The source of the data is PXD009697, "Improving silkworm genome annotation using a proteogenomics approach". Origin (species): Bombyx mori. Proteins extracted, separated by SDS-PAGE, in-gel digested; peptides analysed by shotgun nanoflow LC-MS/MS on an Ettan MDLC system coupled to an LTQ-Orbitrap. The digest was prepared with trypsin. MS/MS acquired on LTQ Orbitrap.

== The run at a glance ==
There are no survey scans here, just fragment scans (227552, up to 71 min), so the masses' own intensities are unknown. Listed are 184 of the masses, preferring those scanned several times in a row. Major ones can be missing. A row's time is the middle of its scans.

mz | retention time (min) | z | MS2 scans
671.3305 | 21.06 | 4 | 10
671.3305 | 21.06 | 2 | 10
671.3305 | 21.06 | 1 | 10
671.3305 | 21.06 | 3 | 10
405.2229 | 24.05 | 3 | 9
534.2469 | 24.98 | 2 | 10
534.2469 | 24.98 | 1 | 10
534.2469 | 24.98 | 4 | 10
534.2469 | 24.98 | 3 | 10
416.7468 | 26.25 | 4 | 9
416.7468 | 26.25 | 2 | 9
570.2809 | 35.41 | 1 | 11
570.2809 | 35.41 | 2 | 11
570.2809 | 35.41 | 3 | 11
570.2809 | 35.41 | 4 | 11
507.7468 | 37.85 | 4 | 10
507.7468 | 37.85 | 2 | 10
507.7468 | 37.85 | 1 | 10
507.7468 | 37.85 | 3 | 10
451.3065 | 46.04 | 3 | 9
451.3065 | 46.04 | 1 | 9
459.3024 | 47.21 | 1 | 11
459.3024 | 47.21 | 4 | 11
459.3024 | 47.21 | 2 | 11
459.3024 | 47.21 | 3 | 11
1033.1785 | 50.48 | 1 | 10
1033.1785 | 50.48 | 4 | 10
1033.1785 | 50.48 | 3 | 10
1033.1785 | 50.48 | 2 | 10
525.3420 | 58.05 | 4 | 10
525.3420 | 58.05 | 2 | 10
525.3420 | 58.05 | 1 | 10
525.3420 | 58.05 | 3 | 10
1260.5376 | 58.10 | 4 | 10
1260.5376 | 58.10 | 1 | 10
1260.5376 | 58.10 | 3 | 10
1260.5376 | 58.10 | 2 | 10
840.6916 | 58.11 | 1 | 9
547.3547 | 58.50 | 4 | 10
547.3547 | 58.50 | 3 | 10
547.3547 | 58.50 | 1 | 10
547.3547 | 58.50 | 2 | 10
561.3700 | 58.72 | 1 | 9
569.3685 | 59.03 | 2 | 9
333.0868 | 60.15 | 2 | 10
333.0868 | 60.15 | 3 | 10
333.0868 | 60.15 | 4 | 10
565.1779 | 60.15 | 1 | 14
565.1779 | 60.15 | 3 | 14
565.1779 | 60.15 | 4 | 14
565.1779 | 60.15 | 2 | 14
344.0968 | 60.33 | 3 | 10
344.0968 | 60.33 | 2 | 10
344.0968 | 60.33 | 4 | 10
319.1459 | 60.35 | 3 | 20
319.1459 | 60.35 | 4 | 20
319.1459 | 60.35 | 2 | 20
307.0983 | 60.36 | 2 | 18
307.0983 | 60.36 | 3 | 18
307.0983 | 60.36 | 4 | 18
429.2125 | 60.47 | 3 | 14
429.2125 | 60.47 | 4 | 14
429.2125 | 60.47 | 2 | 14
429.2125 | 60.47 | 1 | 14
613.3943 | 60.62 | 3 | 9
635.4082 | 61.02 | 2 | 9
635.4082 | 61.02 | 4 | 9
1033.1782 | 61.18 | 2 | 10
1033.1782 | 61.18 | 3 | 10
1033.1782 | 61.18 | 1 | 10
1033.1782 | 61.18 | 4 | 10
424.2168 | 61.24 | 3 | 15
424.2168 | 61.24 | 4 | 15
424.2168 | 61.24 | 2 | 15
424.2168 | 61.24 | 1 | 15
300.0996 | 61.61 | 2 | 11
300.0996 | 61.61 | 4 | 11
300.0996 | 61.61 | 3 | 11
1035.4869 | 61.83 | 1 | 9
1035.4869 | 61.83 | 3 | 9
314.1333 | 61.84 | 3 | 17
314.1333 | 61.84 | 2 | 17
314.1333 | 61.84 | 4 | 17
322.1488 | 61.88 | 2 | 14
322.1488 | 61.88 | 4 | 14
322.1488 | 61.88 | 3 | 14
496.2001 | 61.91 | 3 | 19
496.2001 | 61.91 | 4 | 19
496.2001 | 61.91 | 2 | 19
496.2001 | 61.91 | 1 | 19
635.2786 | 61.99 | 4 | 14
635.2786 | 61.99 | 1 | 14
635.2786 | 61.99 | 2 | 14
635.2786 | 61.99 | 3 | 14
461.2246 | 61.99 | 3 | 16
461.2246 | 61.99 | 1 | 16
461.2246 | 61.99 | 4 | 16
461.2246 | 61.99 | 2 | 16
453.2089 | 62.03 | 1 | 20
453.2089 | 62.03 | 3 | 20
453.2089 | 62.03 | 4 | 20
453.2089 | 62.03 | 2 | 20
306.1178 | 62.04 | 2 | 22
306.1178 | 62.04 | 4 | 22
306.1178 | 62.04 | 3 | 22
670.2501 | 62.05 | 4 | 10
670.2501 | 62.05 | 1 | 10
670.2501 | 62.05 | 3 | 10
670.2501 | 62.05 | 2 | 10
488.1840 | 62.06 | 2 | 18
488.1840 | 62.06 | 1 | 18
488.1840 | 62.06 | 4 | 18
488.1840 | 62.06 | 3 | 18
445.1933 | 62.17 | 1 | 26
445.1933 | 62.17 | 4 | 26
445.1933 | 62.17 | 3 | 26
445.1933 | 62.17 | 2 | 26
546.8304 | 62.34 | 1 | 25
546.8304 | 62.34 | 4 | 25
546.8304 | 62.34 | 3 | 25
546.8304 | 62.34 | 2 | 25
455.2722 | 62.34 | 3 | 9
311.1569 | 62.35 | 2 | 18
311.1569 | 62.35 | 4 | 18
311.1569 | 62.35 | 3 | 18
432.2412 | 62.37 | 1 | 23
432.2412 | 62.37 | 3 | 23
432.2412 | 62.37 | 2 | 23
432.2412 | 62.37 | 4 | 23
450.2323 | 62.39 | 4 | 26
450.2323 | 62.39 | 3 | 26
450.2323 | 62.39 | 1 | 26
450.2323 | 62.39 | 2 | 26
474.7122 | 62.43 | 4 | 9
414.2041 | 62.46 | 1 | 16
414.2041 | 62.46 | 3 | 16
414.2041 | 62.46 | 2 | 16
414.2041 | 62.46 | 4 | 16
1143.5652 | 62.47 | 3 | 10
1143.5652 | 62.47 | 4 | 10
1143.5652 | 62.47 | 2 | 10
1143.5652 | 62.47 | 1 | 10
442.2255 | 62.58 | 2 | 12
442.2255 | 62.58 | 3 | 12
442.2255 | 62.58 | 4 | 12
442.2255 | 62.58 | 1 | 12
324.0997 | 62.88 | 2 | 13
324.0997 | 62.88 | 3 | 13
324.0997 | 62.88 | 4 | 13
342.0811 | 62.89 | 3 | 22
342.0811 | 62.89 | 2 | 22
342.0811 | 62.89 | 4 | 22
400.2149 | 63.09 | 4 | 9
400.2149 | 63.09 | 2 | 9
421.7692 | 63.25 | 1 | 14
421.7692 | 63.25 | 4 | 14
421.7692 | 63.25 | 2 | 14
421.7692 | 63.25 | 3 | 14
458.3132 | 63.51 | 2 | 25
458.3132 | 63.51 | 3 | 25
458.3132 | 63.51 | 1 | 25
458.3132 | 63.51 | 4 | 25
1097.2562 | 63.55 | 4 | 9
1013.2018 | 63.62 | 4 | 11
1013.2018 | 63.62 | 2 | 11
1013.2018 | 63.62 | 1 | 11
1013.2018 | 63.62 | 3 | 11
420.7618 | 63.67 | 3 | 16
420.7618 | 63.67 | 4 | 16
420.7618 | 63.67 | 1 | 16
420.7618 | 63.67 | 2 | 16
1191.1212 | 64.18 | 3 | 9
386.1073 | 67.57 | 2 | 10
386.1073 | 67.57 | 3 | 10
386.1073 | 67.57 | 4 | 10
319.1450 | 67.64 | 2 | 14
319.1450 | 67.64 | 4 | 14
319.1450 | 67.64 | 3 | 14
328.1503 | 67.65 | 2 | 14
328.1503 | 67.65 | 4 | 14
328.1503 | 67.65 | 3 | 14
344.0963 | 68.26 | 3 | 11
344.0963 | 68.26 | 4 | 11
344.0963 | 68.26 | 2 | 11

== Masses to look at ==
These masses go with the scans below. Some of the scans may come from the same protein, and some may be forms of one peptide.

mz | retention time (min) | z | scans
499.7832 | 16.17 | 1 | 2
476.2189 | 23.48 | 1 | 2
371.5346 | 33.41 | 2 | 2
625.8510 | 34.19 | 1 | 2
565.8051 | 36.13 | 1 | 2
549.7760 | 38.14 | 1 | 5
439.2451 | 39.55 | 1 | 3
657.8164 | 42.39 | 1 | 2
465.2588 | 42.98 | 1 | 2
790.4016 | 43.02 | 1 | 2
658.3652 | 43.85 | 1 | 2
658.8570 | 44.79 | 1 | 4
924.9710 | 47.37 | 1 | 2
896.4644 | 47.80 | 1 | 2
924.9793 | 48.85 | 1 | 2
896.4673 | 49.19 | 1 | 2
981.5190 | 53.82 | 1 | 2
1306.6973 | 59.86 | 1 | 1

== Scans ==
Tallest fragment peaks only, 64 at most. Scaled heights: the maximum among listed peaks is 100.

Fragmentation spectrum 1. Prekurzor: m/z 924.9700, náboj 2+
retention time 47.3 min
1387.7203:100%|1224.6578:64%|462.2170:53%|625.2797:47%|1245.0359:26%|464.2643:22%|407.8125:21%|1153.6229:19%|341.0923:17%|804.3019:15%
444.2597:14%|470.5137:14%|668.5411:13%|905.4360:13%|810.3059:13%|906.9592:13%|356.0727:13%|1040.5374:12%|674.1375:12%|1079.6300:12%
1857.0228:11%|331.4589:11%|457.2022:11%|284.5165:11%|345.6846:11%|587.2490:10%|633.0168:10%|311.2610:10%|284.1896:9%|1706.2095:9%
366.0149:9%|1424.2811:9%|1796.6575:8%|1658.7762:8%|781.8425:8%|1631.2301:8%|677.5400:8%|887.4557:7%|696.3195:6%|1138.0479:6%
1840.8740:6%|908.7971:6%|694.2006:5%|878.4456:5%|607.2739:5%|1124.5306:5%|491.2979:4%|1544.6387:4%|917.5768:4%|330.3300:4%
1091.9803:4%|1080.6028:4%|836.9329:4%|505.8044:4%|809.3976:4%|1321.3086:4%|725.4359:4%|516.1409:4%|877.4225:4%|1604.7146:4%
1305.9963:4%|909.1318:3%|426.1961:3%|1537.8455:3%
Fragment assignments: 462.22 is y5, 625.28 is y6, 696.32 is y7, 809.40 is y8, 725.44 is b6, 1040.54 is b9, 1153.62 is b10, 1224.66 is b11, 1387.72 is b12, 836.93 is b15^2, 887.46 is b16^2, 607.27 is y6-H2O, 878.45 is b16-H2O^2
What it could be:
* THLLFLDAELAYPTSTG (strong)

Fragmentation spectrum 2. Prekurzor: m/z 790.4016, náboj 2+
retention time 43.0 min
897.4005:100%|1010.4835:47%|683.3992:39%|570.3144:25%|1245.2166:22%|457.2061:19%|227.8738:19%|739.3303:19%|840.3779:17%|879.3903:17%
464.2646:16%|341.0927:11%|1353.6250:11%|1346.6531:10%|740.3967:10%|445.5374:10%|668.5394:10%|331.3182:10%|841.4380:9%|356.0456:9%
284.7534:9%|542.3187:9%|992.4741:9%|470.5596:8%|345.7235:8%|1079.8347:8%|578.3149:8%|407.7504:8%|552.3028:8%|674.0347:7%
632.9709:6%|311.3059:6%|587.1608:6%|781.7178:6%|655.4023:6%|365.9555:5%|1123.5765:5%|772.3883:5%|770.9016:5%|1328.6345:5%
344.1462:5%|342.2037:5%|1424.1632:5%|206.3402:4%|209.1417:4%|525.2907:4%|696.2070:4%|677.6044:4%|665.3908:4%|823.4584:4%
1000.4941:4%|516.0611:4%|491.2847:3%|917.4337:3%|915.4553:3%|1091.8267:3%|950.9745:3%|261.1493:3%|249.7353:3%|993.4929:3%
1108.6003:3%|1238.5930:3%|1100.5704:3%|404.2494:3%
Fragment assignments: 404.25 is y4, 491.28 is y5, 578.31 is y6, 739.33 is y7, 840.38 is y8, 897.40 is y9, 1010.48 is y10, 1123.58 is y11, 1238.59 is y12, 1353.63 is y13, 342.20 is b3, 570.31 is b5, 683.40 is b6, 1346.65 is b13, 879.39 is y9-H2O, 992.47 is y10-H2O, 552.30 is b5-H2O, 665.39 is b6-H2O, 823.46 is b8-H2O, 1328.63 is b13-H2O, 542.32 is a5, 655.40 is a6, 344.15 is int. LDD
What it could be:
* ILDDILGTC[+58.0055]SSGISK (strong)

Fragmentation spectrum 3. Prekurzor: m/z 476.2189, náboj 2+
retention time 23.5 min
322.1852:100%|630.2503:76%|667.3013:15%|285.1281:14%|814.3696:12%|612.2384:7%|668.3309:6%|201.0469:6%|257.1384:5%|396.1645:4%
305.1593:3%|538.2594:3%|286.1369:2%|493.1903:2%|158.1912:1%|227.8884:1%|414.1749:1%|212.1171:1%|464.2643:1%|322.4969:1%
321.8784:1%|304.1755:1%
Fragment assignments: 322.19 is y2, 538.26 is y4, 667.30 is y5, 814.37 is y6, 414.17 is b3, 630.25 is b5, 304.18 is y2-H2O, 305.16 is y2-NH3, 396.16 is b3-H2O, 612.24 is b5-H2O, 257.14 is a2, 493.19 is int. FQ[Deamidated]TD
What it could be:
* HFQ[Deamidated]TDFR (very strong)

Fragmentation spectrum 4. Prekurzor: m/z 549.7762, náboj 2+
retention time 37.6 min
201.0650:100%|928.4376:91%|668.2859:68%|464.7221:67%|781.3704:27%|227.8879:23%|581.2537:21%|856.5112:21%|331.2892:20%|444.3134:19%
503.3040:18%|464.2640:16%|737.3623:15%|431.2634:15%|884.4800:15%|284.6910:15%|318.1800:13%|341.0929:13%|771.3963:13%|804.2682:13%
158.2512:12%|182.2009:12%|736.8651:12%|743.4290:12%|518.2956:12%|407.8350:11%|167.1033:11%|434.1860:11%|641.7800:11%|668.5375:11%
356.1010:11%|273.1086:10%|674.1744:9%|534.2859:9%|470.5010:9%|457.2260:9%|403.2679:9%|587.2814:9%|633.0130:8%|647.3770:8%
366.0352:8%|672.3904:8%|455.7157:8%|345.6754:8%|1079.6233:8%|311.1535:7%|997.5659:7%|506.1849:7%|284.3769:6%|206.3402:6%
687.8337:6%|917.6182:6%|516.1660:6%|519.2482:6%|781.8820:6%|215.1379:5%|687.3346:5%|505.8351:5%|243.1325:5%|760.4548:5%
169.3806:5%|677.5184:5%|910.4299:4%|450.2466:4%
Fragment assignments: 434.19 is y4, 581.25 is y5, 668.29 is y6, 781.37 is y7, 928.44 is y8, 464.72 is y8^2, 318.18 is b3, 431.26 is b4, 518.30 is b5, 910.43 is y8-H2O, 455.72 is y8-H2O^2, 403.27 is a4
What it could be:
* AVFLSFGDDK (very strong)

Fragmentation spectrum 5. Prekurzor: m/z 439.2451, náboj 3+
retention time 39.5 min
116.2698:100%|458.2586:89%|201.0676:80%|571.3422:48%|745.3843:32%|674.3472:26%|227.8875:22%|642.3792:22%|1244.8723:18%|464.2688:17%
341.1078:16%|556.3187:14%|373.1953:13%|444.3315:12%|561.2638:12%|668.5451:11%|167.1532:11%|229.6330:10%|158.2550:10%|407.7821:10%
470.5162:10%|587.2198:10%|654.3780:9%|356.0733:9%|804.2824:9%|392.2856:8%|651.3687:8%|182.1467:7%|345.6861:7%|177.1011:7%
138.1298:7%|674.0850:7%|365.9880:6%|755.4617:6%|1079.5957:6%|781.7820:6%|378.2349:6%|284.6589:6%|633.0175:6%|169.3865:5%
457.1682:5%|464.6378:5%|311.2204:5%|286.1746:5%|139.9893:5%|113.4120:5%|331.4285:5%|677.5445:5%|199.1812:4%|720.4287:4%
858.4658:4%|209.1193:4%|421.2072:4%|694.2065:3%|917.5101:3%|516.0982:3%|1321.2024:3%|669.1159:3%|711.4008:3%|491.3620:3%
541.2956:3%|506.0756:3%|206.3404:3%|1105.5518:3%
Fragment assignments: 458.26 is y4, 229.63 is y4^2, 571.34 is y5, 286.17 is y5^2, 642.38 is y6, 755.46 is y7, 378.23 is y7^2, 556.32 is y10^2, 561.26 is b5, 674.35 is b6, 745.38 is b7, 858.47 is b8, 177.10 is a2
What it could be:
* GFDLQLALPVDK (strong)

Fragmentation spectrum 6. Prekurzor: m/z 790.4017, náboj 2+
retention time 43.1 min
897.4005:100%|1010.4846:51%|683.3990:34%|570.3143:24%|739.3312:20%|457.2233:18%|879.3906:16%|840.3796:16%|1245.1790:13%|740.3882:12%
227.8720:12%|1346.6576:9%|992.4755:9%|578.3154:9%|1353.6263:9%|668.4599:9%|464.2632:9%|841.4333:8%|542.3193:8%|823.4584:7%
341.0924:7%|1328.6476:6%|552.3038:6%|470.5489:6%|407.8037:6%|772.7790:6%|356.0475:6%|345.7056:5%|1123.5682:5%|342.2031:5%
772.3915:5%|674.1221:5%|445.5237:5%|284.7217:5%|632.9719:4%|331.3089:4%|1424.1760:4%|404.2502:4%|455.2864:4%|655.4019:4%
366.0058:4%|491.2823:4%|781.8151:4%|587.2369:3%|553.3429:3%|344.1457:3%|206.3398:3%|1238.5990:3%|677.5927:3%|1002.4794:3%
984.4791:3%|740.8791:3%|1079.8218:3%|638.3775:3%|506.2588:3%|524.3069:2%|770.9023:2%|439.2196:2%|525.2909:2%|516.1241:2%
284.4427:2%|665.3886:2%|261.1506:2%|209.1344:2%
The same precursor as scan 2 and at about the same time. Shared peaks include that scan's y6, y7, y8, y9, y10, y11, y12 and y13.
Fragment assignments: 404.25 is y4, 491.28 is y5, 578.32 is y6, 739.33 is y7, 840.38 is y8, 897.40 is y9, 1010.48 is y10, 1123.57 is y11, 1238.60 is y12, 1353.63 is y13, 342.20 is b3, 570.31 is b5, 683.40 is b6, 1002.48 is b9, 1346.66 is b13, 879.39 is y9-H2O, 992.48 is y10-H2O, 439.22 is b4-H2O, 552.30 is b5-H2O, 665.39 is b6-H2O, 823.46 is b8-H2O, 984.48 is b9-H2O, 1328.65 is b13-H2O, 542.32 is a5, 655.40 is a6, 344.15 is int. LDD
What it could be:
* ILDDILGTC[+58.0055]SSGISK (strong)

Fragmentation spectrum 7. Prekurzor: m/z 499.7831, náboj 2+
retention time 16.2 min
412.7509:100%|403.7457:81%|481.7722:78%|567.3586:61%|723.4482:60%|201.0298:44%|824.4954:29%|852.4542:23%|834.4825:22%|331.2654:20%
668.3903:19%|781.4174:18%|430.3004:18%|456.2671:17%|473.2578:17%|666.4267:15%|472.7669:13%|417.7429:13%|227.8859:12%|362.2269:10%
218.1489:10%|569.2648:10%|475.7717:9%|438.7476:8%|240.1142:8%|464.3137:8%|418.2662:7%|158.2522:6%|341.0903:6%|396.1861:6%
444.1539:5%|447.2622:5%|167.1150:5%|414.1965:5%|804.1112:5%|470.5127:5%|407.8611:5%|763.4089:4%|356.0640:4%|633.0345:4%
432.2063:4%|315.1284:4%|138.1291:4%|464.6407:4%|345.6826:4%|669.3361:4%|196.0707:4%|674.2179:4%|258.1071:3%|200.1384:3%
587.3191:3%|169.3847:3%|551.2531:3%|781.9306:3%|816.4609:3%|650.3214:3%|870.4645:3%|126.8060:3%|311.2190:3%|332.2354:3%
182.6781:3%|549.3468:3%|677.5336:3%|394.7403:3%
Fragment assignments: 218.15 is y2, 430.30 is y4, 567.36 is y5, 666.43 is y6, 723.45 is y7, 362.23 is y7^2, 824.50 is y8, 412.75 is y8^2, 456.27 is y9^2, 432.21 is b5, 569.26 is b6, 781.42 is b8, 852.45 is b9, 200.14 is y2-H2O, 403.75 is y8-H2O^2, 447.26 is y9-H2O^2, 258.11 is b3-H2O, 315.13 is b4-H2O, 414.20 is b5-H2O, 551.25 is b6-H2O, 650.32 is b7-H2O, 763.41 is b8-H2O
What it could be:
* SSTGVHVIAK (very strong)

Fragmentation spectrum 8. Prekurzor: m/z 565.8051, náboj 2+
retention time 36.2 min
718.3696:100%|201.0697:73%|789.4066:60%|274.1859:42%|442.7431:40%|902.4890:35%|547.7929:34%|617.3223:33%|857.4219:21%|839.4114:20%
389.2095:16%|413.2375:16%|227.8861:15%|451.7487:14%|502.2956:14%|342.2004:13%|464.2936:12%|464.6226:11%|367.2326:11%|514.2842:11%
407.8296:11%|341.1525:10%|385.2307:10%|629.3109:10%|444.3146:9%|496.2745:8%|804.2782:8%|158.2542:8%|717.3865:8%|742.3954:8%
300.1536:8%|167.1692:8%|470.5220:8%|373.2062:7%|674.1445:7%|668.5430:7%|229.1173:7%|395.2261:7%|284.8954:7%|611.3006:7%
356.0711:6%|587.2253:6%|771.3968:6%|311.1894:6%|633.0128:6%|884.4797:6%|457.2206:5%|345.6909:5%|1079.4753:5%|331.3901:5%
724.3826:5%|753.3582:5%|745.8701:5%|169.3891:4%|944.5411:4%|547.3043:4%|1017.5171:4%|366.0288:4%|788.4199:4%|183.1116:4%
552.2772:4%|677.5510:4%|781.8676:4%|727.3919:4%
Fragment assignments: 274.19 is y2, 389.21 is y3, 502.30 is y4, 617.32 is y5, 718.37 is y6, 789.41 is y7, 902.49 is y8, 451.75 is y8^2, 1017.52 is y9, 229.12 is b2, 342.20 is b3, 413.24 is b4, 514.28 is b5, 629.31 is b6, 742.40 is b7, 857.42 is b8, 771.40 is y7-H2O, 884.48 is y8-H2O, 442.74 is y8-H2O^2, 395.23 is b4-H2O, 496.27 is b5-H2O, 611.30 is b6-H2O, 724.38 is b7-H2O, 839.41 is b8-H2O, 300.15 is int. DLA
What it could be:
* LDLATN[Deamidated]IDVR (very strong)

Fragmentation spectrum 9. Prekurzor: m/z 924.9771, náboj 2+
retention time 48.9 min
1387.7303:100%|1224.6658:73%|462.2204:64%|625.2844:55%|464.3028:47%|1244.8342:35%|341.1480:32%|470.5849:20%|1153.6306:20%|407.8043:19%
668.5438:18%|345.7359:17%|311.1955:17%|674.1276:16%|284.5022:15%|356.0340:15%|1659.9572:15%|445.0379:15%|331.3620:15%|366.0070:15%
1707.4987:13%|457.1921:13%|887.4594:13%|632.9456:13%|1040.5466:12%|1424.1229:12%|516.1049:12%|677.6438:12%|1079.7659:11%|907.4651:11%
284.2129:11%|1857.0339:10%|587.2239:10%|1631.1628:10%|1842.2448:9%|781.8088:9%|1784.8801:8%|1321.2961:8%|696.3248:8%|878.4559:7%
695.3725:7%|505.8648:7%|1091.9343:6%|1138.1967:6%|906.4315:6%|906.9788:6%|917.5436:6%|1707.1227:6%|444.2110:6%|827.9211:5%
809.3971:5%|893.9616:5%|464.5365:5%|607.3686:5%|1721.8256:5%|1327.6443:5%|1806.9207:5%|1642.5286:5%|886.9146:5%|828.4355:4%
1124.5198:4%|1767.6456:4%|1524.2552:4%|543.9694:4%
Same precursor as scan 1, but 2 min later. Shared peaks include scan 1's b9, b10, b11, b12, b16^2, y5, y6 and y7.
Fragment assignments: 462.22 is y5, 625.28 is y6, 696.32 is y7, 1124.52 is y11, 1040.55 is b9, 1153.63 is b10, 1224.67 is b11, 1387.73 is b12, 887.46 is b16^2, 444.21 is y5-H2O, 878.46 is b16-H2O^2
What it could be:
* THLLFLDAELAYPTSTG (strong)

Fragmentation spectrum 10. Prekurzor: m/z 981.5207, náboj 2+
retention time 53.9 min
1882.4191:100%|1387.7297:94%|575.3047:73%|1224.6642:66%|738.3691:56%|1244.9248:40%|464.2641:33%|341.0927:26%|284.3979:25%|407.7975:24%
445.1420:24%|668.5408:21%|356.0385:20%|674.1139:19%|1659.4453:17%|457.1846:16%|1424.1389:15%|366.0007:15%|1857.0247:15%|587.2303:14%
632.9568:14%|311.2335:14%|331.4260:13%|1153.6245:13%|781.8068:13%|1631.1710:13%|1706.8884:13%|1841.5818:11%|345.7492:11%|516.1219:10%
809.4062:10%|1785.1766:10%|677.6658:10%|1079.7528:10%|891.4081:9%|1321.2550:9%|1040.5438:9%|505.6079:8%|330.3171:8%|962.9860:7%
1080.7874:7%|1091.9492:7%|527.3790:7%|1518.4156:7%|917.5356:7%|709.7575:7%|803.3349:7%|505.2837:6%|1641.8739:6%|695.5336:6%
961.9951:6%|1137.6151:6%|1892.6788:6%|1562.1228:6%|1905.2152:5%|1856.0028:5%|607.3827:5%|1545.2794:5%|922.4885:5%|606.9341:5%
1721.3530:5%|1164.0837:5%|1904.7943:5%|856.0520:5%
Compared with scan 9, the neutral mass is about 113.09 Da heavier. The peaks in common include that scan's b9, b10, b11 and b12. Moved by the same mass: that scan's y5 to 575.30 (y6 here), y6 to 738.37 (y7 here), y7 to 809.41 (y8 here).
Fragment assignments: 575.30 is y6, 738.37 is y7, 809.41 is y8, 922.49 is y9, 1040.54 is b9, 1153.62 is b10, 1224.66 is b11, 1387.73 is b12
What it could be:
* THLLFLDAELAYPTSTGL (weak)

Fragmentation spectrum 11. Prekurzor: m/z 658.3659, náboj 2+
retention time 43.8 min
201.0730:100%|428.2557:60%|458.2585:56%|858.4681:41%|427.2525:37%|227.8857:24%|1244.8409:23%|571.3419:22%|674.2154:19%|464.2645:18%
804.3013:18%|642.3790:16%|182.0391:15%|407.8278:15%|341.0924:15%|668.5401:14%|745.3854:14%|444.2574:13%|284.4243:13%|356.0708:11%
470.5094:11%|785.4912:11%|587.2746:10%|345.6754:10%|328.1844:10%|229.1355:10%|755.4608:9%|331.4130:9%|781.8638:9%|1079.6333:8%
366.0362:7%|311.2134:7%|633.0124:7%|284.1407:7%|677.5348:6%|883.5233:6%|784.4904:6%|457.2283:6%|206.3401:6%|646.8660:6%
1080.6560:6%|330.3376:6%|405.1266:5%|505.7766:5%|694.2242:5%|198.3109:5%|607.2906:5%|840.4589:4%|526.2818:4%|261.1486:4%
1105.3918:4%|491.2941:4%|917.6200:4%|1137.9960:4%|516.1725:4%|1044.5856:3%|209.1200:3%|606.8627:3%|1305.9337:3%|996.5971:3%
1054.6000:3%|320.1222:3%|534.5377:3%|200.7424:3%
Same neutral mass as scan 5, in a different charge state, but 4 min later. Recurring here: scan 5's b7, b8, y4, y5, y6 and y7.
Fragment assignments: 458.26 is y4, 571.34 is y5, 642.38 is y6, 755.46 is y7, 883.52 is y8, 996.60 is y9, 320.12 is b3, 745.39 is b7, 858.47 is b8, 840.46 is b8-H2O
What it could be:
* GFDLQLALPVDK (very strong)

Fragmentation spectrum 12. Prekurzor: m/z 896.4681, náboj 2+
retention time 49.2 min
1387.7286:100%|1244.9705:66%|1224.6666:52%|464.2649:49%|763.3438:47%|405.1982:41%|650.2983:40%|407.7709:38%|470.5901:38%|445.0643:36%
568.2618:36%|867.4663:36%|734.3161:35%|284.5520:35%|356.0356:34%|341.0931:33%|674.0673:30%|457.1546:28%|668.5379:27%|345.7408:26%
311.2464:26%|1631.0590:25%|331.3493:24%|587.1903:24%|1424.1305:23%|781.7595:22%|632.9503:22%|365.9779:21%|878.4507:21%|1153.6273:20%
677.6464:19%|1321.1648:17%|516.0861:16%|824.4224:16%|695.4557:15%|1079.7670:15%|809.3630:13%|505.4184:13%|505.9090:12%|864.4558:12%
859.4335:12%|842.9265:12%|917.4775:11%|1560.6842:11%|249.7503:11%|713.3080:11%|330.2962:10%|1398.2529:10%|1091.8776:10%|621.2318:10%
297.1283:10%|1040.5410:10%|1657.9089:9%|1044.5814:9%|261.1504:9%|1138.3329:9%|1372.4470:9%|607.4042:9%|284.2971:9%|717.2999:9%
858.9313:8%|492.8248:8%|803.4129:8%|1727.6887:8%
Compared with scan 1, this peptide measures about 57.00 Da lighter. Recurring here: scan 1's b9, b10, b11 and b12. Shifted by that mass: scan 1's y6 to 568.26 (y5 here).
Fragment assignments: 405.20 is y4, 568.26 is y5, 1040.54 is b9, 1153.63 is b10, 1224.67 is b11, 1387.73 is b12
What it could be:
* THLLFLDAELAYPTST (moderate)

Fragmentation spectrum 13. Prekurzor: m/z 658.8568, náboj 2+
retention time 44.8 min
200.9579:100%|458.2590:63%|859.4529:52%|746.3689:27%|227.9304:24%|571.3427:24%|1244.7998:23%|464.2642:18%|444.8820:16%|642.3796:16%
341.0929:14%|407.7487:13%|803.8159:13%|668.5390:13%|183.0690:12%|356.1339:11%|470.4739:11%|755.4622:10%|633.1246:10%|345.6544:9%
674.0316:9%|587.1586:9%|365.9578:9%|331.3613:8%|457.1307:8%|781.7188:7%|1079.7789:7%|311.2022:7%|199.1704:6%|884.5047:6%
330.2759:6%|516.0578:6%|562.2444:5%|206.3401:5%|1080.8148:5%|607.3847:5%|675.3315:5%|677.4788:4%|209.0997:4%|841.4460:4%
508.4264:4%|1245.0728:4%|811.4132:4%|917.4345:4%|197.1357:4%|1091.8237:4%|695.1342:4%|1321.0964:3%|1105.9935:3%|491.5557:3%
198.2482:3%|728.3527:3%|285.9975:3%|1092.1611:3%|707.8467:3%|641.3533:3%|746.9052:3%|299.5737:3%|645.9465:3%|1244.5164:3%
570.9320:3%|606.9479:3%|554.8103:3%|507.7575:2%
Against scan 11, the neutral mass is about 0.98 Da heavier. Recurring here: scan 11's y4, y5, y6 and y7. Moved by the same mass: that scan's b7 to 746.37, b8 to 859.45, y8 to 884.50.
Fragment assignments: 458.26 is y4, 571.34 is y5, 642.38 is y6, 755.46 is y7, 884.50 is y8, 562.24 is b5, 675.33 is b6, 746.37 is b7, 859.45 is b8, 728.35 is b7-H2O, 841.45 is b8-H2O
What it could be:
* GFDLQ[Deamidated]LALPVDK (strong)

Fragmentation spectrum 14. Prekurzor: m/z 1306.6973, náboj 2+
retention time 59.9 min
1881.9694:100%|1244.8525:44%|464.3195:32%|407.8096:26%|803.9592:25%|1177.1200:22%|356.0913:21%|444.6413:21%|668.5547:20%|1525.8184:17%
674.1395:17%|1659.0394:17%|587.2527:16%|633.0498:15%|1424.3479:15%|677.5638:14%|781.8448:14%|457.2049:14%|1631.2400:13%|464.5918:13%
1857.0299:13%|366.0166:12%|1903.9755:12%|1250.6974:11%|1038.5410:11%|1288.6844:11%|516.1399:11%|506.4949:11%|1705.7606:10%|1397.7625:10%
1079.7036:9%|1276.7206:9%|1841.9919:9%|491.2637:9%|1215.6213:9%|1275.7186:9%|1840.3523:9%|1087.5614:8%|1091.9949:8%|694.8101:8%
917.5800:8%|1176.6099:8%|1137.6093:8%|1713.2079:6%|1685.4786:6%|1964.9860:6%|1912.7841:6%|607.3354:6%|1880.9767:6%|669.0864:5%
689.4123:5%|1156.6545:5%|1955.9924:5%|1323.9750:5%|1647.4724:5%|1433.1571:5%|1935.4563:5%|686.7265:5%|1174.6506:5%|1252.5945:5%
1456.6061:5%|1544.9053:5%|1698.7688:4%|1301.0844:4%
Fragment assignments: 689.41 is y7, 1038.54 is y10, 1137.61 is y11, 1250.70 is y12, 1397.76 is y13, 1525.82 is y15, 1176.61 is y23^2, 1087.56 is b10, 1215.62 is b12
What it could be:
* FIPSTDLEIAGAFLVDAYAVTTGLK (strong)

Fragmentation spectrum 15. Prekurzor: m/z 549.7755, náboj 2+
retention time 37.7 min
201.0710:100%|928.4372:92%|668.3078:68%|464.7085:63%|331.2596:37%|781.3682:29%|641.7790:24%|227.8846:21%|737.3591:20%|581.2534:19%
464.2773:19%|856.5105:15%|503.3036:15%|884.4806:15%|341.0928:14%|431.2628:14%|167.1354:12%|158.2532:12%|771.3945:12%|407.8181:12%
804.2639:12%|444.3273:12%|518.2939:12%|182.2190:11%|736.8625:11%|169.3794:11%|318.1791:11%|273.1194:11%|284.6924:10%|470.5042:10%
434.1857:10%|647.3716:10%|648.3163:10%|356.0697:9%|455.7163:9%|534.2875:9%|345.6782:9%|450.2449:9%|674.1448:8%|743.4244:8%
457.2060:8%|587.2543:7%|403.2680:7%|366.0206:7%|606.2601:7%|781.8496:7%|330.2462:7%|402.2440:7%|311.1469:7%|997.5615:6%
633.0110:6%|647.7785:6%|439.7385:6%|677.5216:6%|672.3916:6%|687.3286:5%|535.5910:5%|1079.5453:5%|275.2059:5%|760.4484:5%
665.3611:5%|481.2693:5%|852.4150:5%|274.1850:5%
The same precursor as scan 4 and at about the same time. Shared peaks include scan 4's b3, b4, b5, y4, y5, y7 and y8.
Fragment assignments: 434.19 is y4, 581.25 is y5, 781.37 is y7, 928.44 is y8, 318.18 is b3, 431.26 is b4, 518.29 is b5, 665.36 is b6, 455.72 is y8-H2O^2, 403.27 is a4
What it could be:
* AVFLSFGDDK (very strong)

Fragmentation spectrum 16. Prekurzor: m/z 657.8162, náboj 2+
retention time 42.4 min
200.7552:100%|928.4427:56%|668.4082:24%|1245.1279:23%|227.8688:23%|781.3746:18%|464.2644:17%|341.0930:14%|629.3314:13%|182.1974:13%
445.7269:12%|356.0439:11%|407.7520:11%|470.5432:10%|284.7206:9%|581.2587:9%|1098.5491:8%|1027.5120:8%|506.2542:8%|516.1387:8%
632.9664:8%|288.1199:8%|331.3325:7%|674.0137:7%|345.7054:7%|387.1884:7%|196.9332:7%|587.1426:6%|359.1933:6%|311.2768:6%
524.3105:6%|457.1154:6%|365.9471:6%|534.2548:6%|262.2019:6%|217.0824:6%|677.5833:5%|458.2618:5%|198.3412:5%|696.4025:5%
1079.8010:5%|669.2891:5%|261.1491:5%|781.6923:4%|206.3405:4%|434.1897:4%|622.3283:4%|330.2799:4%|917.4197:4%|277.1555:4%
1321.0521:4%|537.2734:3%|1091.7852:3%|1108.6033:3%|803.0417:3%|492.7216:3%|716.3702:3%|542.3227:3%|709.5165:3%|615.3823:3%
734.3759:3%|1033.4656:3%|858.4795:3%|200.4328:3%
Relative to scan 4, the neutral mass is about 216.08 Da heavier. The peaks in common include that scan's y4, y5, y7 and y8. Moved by the same mass: that scan's b3 to 534.25 (b5 here), b5 to 734.38 (b7 here).
Fragment assignments: 434.19 is y4, 581.26 is y5, 781.37 is y7, 928.44 is y8, 1027.51 is y9, 1098.55 is y10, 217.08 is b2, 288.12 is b3, 387.19 is b4, 534.25 is b5, 734.38 is b7, 629.33 is b6-H2O, 716.37 is b7-H2O, 359.19 is a4
What it could be:
* TDAVFLSFGDDK (very strong)

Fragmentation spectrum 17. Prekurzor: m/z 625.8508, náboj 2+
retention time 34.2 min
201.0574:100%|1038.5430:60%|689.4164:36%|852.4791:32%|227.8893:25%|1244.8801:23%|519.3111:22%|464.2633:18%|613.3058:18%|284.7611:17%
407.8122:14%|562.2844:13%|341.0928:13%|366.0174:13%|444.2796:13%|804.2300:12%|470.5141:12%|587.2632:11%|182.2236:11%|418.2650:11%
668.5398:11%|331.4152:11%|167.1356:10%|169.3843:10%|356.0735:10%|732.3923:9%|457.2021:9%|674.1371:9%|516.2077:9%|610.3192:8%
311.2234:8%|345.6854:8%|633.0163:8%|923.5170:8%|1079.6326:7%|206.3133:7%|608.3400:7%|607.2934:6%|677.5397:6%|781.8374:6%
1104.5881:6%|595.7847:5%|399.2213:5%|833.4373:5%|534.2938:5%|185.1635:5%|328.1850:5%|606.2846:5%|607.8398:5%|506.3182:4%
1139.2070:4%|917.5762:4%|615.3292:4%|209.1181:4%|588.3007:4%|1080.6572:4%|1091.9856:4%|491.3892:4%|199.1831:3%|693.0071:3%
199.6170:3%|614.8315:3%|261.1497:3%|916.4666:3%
Fragment assignments: 418.27 is y4, 519.31 is y5, 689.42 is y7, 852.48 is y8, 923.52 is y9, 1038.54 is y10, 328.19 is b3, 399.22 is b4, 562.28 is b5, 732.39 is b7, 833.44 is b8, 1104.59 is b11, 916.47 is b9-H2O, 185.16 is a2, 534.29 is a5
What it could be:
* LVDAYAVTTGLK (very strong)

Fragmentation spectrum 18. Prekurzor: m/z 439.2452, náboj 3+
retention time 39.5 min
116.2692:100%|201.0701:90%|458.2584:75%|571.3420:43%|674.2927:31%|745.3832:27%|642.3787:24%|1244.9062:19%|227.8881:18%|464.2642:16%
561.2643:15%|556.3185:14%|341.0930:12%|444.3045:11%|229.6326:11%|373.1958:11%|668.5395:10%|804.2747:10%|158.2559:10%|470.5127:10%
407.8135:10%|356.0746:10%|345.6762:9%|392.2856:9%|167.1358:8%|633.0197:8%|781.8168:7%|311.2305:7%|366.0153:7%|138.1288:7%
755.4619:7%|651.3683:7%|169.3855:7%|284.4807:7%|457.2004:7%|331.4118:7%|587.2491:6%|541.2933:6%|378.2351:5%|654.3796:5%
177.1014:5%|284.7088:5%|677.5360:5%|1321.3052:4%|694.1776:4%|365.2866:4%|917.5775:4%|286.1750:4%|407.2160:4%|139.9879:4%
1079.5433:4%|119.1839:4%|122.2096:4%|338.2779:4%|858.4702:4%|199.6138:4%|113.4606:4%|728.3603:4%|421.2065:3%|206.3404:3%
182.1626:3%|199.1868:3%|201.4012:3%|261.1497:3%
The same precursor as scan 5 and at about the same time. The peaks in common include scan 5's y4, y4^2, y5, y5^2, y6, y7, y7^2 and y10^2.
Fragment assignments: 458.26 is y4, 229.63 is y4^2, 571.34 is y5, 286.18 is y5^2, 642.38 is y6, 755.46 is y7, 378.24 is y7^2, 556.32 is y10^2, 561.26 is b5, 745.38 is b7, 858.47 is b8, 728.36 is b7-NH3, 177.10 is a2
What it could be:
* GFDLQLALPVDK (strong)

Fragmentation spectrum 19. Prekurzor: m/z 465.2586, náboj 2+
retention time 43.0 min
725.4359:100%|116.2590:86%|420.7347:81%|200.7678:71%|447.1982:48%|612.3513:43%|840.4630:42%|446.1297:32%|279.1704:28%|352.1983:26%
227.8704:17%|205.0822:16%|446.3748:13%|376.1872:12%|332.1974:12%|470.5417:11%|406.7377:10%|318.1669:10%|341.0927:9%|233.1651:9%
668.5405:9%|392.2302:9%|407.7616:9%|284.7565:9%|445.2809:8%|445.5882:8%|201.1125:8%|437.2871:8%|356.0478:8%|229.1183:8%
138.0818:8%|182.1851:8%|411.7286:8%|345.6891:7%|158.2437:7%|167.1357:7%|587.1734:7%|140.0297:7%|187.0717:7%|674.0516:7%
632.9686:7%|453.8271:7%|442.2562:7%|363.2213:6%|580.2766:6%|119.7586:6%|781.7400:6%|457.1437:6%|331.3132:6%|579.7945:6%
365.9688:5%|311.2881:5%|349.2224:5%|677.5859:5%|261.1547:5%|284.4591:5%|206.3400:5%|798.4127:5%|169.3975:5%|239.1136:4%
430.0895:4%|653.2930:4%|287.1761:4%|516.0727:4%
Fragment assignments: 205.08 is y2, 318.17 is y3, 239.11 is b2, 352.20 is b3, 612.35 is b5, 725.44 is b6, 363.22 is b6^2, 840.46 is b7, 420.73 is b7^2, 187.07 is y2-H2O, 411.73 is b7-H2O^2, 376.19 is int. FLD
What it could be:
* THLLFLDA (strong)

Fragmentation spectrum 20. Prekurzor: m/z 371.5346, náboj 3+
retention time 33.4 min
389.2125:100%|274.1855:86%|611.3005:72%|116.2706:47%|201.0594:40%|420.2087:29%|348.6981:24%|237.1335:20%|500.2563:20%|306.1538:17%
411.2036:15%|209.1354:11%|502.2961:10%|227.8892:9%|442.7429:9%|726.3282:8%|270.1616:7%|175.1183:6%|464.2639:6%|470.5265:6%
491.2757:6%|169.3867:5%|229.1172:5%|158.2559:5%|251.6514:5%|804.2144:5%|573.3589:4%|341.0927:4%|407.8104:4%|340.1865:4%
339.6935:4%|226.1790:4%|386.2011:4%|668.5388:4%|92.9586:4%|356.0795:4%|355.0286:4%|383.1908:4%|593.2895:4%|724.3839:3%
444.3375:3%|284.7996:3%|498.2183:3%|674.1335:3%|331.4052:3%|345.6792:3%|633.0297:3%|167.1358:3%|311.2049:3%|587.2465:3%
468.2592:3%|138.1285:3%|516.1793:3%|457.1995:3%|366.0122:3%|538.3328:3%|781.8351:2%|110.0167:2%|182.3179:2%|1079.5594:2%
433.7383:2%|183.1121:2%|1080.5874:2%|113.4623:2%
Relative to scan 8, this peptide measures about 18.01 Da lighter. The peaks in common include that scan's b2, y2, y3 and y4. Shifted by that mass, divided by the ion's charge: that scan's b6 to 611.30, b7 to 724.38, y8^2 to 442.74.
Fragment assignments: 175.12 is y1, 274.19 is y2, 389.21 is y3, 502.30 is y4, 251.65 is y4^2, 386.20 is y7^2, 442.74 is y8^2, 500.26 is y9^2, 229.12 is b2, 611.30 is b6, 724.38 is b7, 433.74 is y8-H2O^2, 593.29 is b6-H2O, 383.19 is int. LATN[Ammonia-loss]
What it could be:
* LDLATN[Ammonia-loss]IDVR (moderate)

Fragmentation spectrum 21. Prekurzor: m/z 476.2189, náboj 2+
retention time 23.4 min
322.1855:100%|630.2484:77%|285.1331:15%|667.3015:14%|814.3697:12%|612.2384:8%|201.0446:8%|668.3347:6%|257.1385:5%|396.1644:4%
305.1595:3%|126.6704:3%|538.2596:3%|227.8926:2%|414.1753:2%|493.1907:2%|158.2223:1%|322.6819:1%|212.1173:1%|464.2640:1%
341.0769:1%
The same precursor as scan 3 and at about the same time. Recurring here: that scan's b3, b5, y2, y4, y5 and y6.
Fragment assignments: 322.19 is y2, 538.26 is y4, 667.30 is y5, 814.37 is y6, 285.13 is b2, 414.18 is b3, 630.25 is b5, 305.16 is y2-NH3, 396.16 is b3-H2O, 612.24 is b5-H2O, 257.14 is a2, 493.19 is int. FQ[Deamidated]TD
What it could be:
* HFQ[Deamidated]TDFR (very strong)

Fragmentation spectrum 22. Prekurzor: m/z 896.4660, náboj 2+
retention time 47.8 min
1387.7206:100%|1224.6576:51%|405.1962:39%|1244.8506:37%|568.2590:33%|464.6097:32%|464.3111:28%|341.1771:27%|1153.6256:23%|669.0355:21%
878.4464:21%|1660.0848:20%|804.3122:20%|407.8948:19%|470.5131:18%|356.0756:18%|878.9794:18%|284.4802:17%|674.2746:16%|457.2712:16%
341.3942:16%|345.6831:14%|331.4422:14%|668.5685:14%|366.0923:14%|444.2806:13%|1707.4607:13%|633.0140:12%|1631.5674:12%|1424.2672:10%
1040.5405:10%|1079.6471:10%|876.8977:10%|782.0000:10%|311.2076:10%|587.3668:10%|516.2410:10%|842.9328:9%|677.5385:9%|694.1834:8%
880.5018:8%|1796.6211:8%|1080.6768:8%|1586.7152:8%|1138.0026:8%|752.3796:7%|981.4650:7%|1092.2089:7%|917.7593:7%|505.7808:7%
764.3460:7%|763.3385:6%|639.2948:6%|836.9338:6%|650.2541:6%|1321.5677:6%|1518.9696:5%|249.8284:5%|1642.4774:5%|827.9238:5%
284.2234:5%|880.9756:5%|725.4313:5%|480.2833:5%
Compared with scan 1, the neutral mass is about 57.01 Da lighter. Shared peaks include that scan's b6, b9, b10, b11, b12 and b15^2. Shifted by that mass: scan 1's y6 to 568.26 (y5 here), y8 to 752.38 (y7 here).
Fragment assignments: 405.20 is y4, 568.26 is y5, 639.29 is y6, 752.38 is y7, 725.43 is b6, 1040.54 is b9, 1153.63 is b10, 1224.66 is b11, 1387.72 is b12, 836.93 is b15^2, 827.92 is b15-H2O^2
What it could be:
* THLLFLDAELAYPTST (strong)

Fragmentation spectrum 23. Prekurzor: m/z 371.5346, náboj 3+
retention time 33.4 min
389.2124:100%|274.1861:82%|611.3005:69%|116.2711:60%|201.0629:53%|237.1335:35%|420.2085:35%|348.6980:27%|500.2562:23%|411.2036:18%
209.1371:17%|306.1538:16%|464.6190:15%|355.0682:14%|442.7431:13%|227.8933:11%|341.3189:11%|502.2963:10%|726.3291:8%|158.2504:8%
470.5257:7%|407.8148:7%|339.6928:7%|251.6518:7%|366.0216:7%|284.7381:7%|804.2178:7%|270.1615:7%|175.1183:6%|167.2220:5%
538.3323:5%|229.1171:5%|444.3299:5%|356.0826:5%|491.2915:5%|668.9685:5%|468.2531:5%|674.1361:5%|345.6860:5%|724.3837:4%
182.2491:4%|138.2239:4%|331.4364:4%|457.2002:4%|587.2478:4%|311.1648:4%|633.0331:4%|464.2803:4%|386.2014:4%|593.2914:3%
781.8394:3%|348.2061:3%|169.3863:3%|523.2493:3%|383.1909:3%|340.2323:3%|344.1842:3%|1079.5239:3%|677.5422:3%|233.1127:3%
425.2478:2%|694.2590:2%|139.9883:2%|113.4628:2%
Against scan 8, this peptide measures about 18.01 Da lighter. Recurring here: scan 8's b2, y2, y3 and y4. Moved by the same mass, divided by the ion's charge: that scan's b6 to 611.30, b7 to 724.38, y8^2 to 442.74.
Fragment assignments: 175.12 is y1, 274.19 is y2, 389.21 is y3, 502.30 is y4, 251.65 is y4^2, 386.20 is y7^2, 442.74 is y8^2, 500.26 is y9^2, 229.12 is b2, 611.30 is b6, 724.38 is b7, 593.29 is b6-H2O, 383.19 is int. LATN[Ammonia-loss]
What it could be:
* LDLATN[Ammonia-loss]IDVR (moderate)

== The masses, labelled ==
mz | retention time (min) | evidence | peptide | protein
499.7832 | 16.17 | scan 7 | SSTGVHVIAK | Apolipophorins (A0A8R2AHC4)
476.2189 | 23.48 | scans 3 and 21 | HFQ[Deamidated]TDFR | Apolipophorins (A0A8R2AHC4)
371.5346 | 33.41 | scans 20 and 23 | LDLATN[Ammonia-loss]IDVR (uncertain) | Apolipophorins (A0A8R2AHC4), if the peptide is right
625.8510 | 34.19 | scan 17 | LVDAYAVTTGLK | Apolipophorins (A0A8R2AHC4)
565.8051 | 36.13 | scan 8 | LDLATN[Deamidated]IDVR | Apolipophorins (A0A8R2AHC4)
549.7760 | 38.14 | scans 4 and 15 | AVFLSFGDDK | Apolipophorins (A0A8R2AHC4)
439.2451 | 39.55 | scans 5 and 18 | GFDLQLALPVDK | Apolipophorins (A0A8R2AHC4)
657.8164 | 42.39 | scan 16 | TDAVFLSFGDDK | Apolipophorins (A0A8R2AHC4)
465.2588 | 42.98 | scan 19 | THLLFLDA | Apolipophorins (A0A8R2AHC4)
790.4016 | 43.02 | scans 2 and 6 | ILDDILGTC[+58.0055]SSGISK | Apolipophorins (A0A8R2AHC4)
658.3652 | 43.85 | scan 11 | GFDLQLALPVDK | Apolipophorins (A0A8R2AHC4)
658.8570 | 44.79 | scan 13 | GFDLQ[Deamidated]LALPVDK | Apolipophorins (A0A8R2AHC4)
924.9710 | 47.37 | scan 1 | THLLFLDAELAYPTSTG | Apolipophorins (A0A8R2AHC4)
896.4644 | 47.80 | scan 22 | THLLFLDAELAYPTST | Apolipophorins (A0A8R2AHC4)
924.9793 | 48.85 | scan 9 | THLLFLDAELAYPTSTG | Apolipophorins (A0A8R2AHC4)
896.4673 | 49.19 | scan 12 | THLLFLDAELAYPTST (uncertain) | Apolipophorins (A0A8R2AHC4), if the peptide is right
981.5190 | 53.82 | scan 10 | THLLFLDAELAYPTSTGL (uncertain) | Apolipophorins (A0A8R2AHC4), if the peptide is right
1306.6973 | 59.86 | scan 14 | FIPSTDLEIAGAFLVDAYAVTTGLK | Apolipophorins (A0A8R2AHC4)

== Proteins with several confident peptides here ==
- Scans 1, 2, 3, 4, 5, 6, 7, 8, 9, 11, 13, 14, 15, 16, 17, 18, 19, 21 and 22: 12 peptides of Apolipophorins (A0A8R2AHC4). These scans cover residues 745-756, 763-777, 780-803, 818-827, 842-866, 873-882 and 889-900 of its 3317 residues. Scans 10, 12, 20 and 23 may belong here too.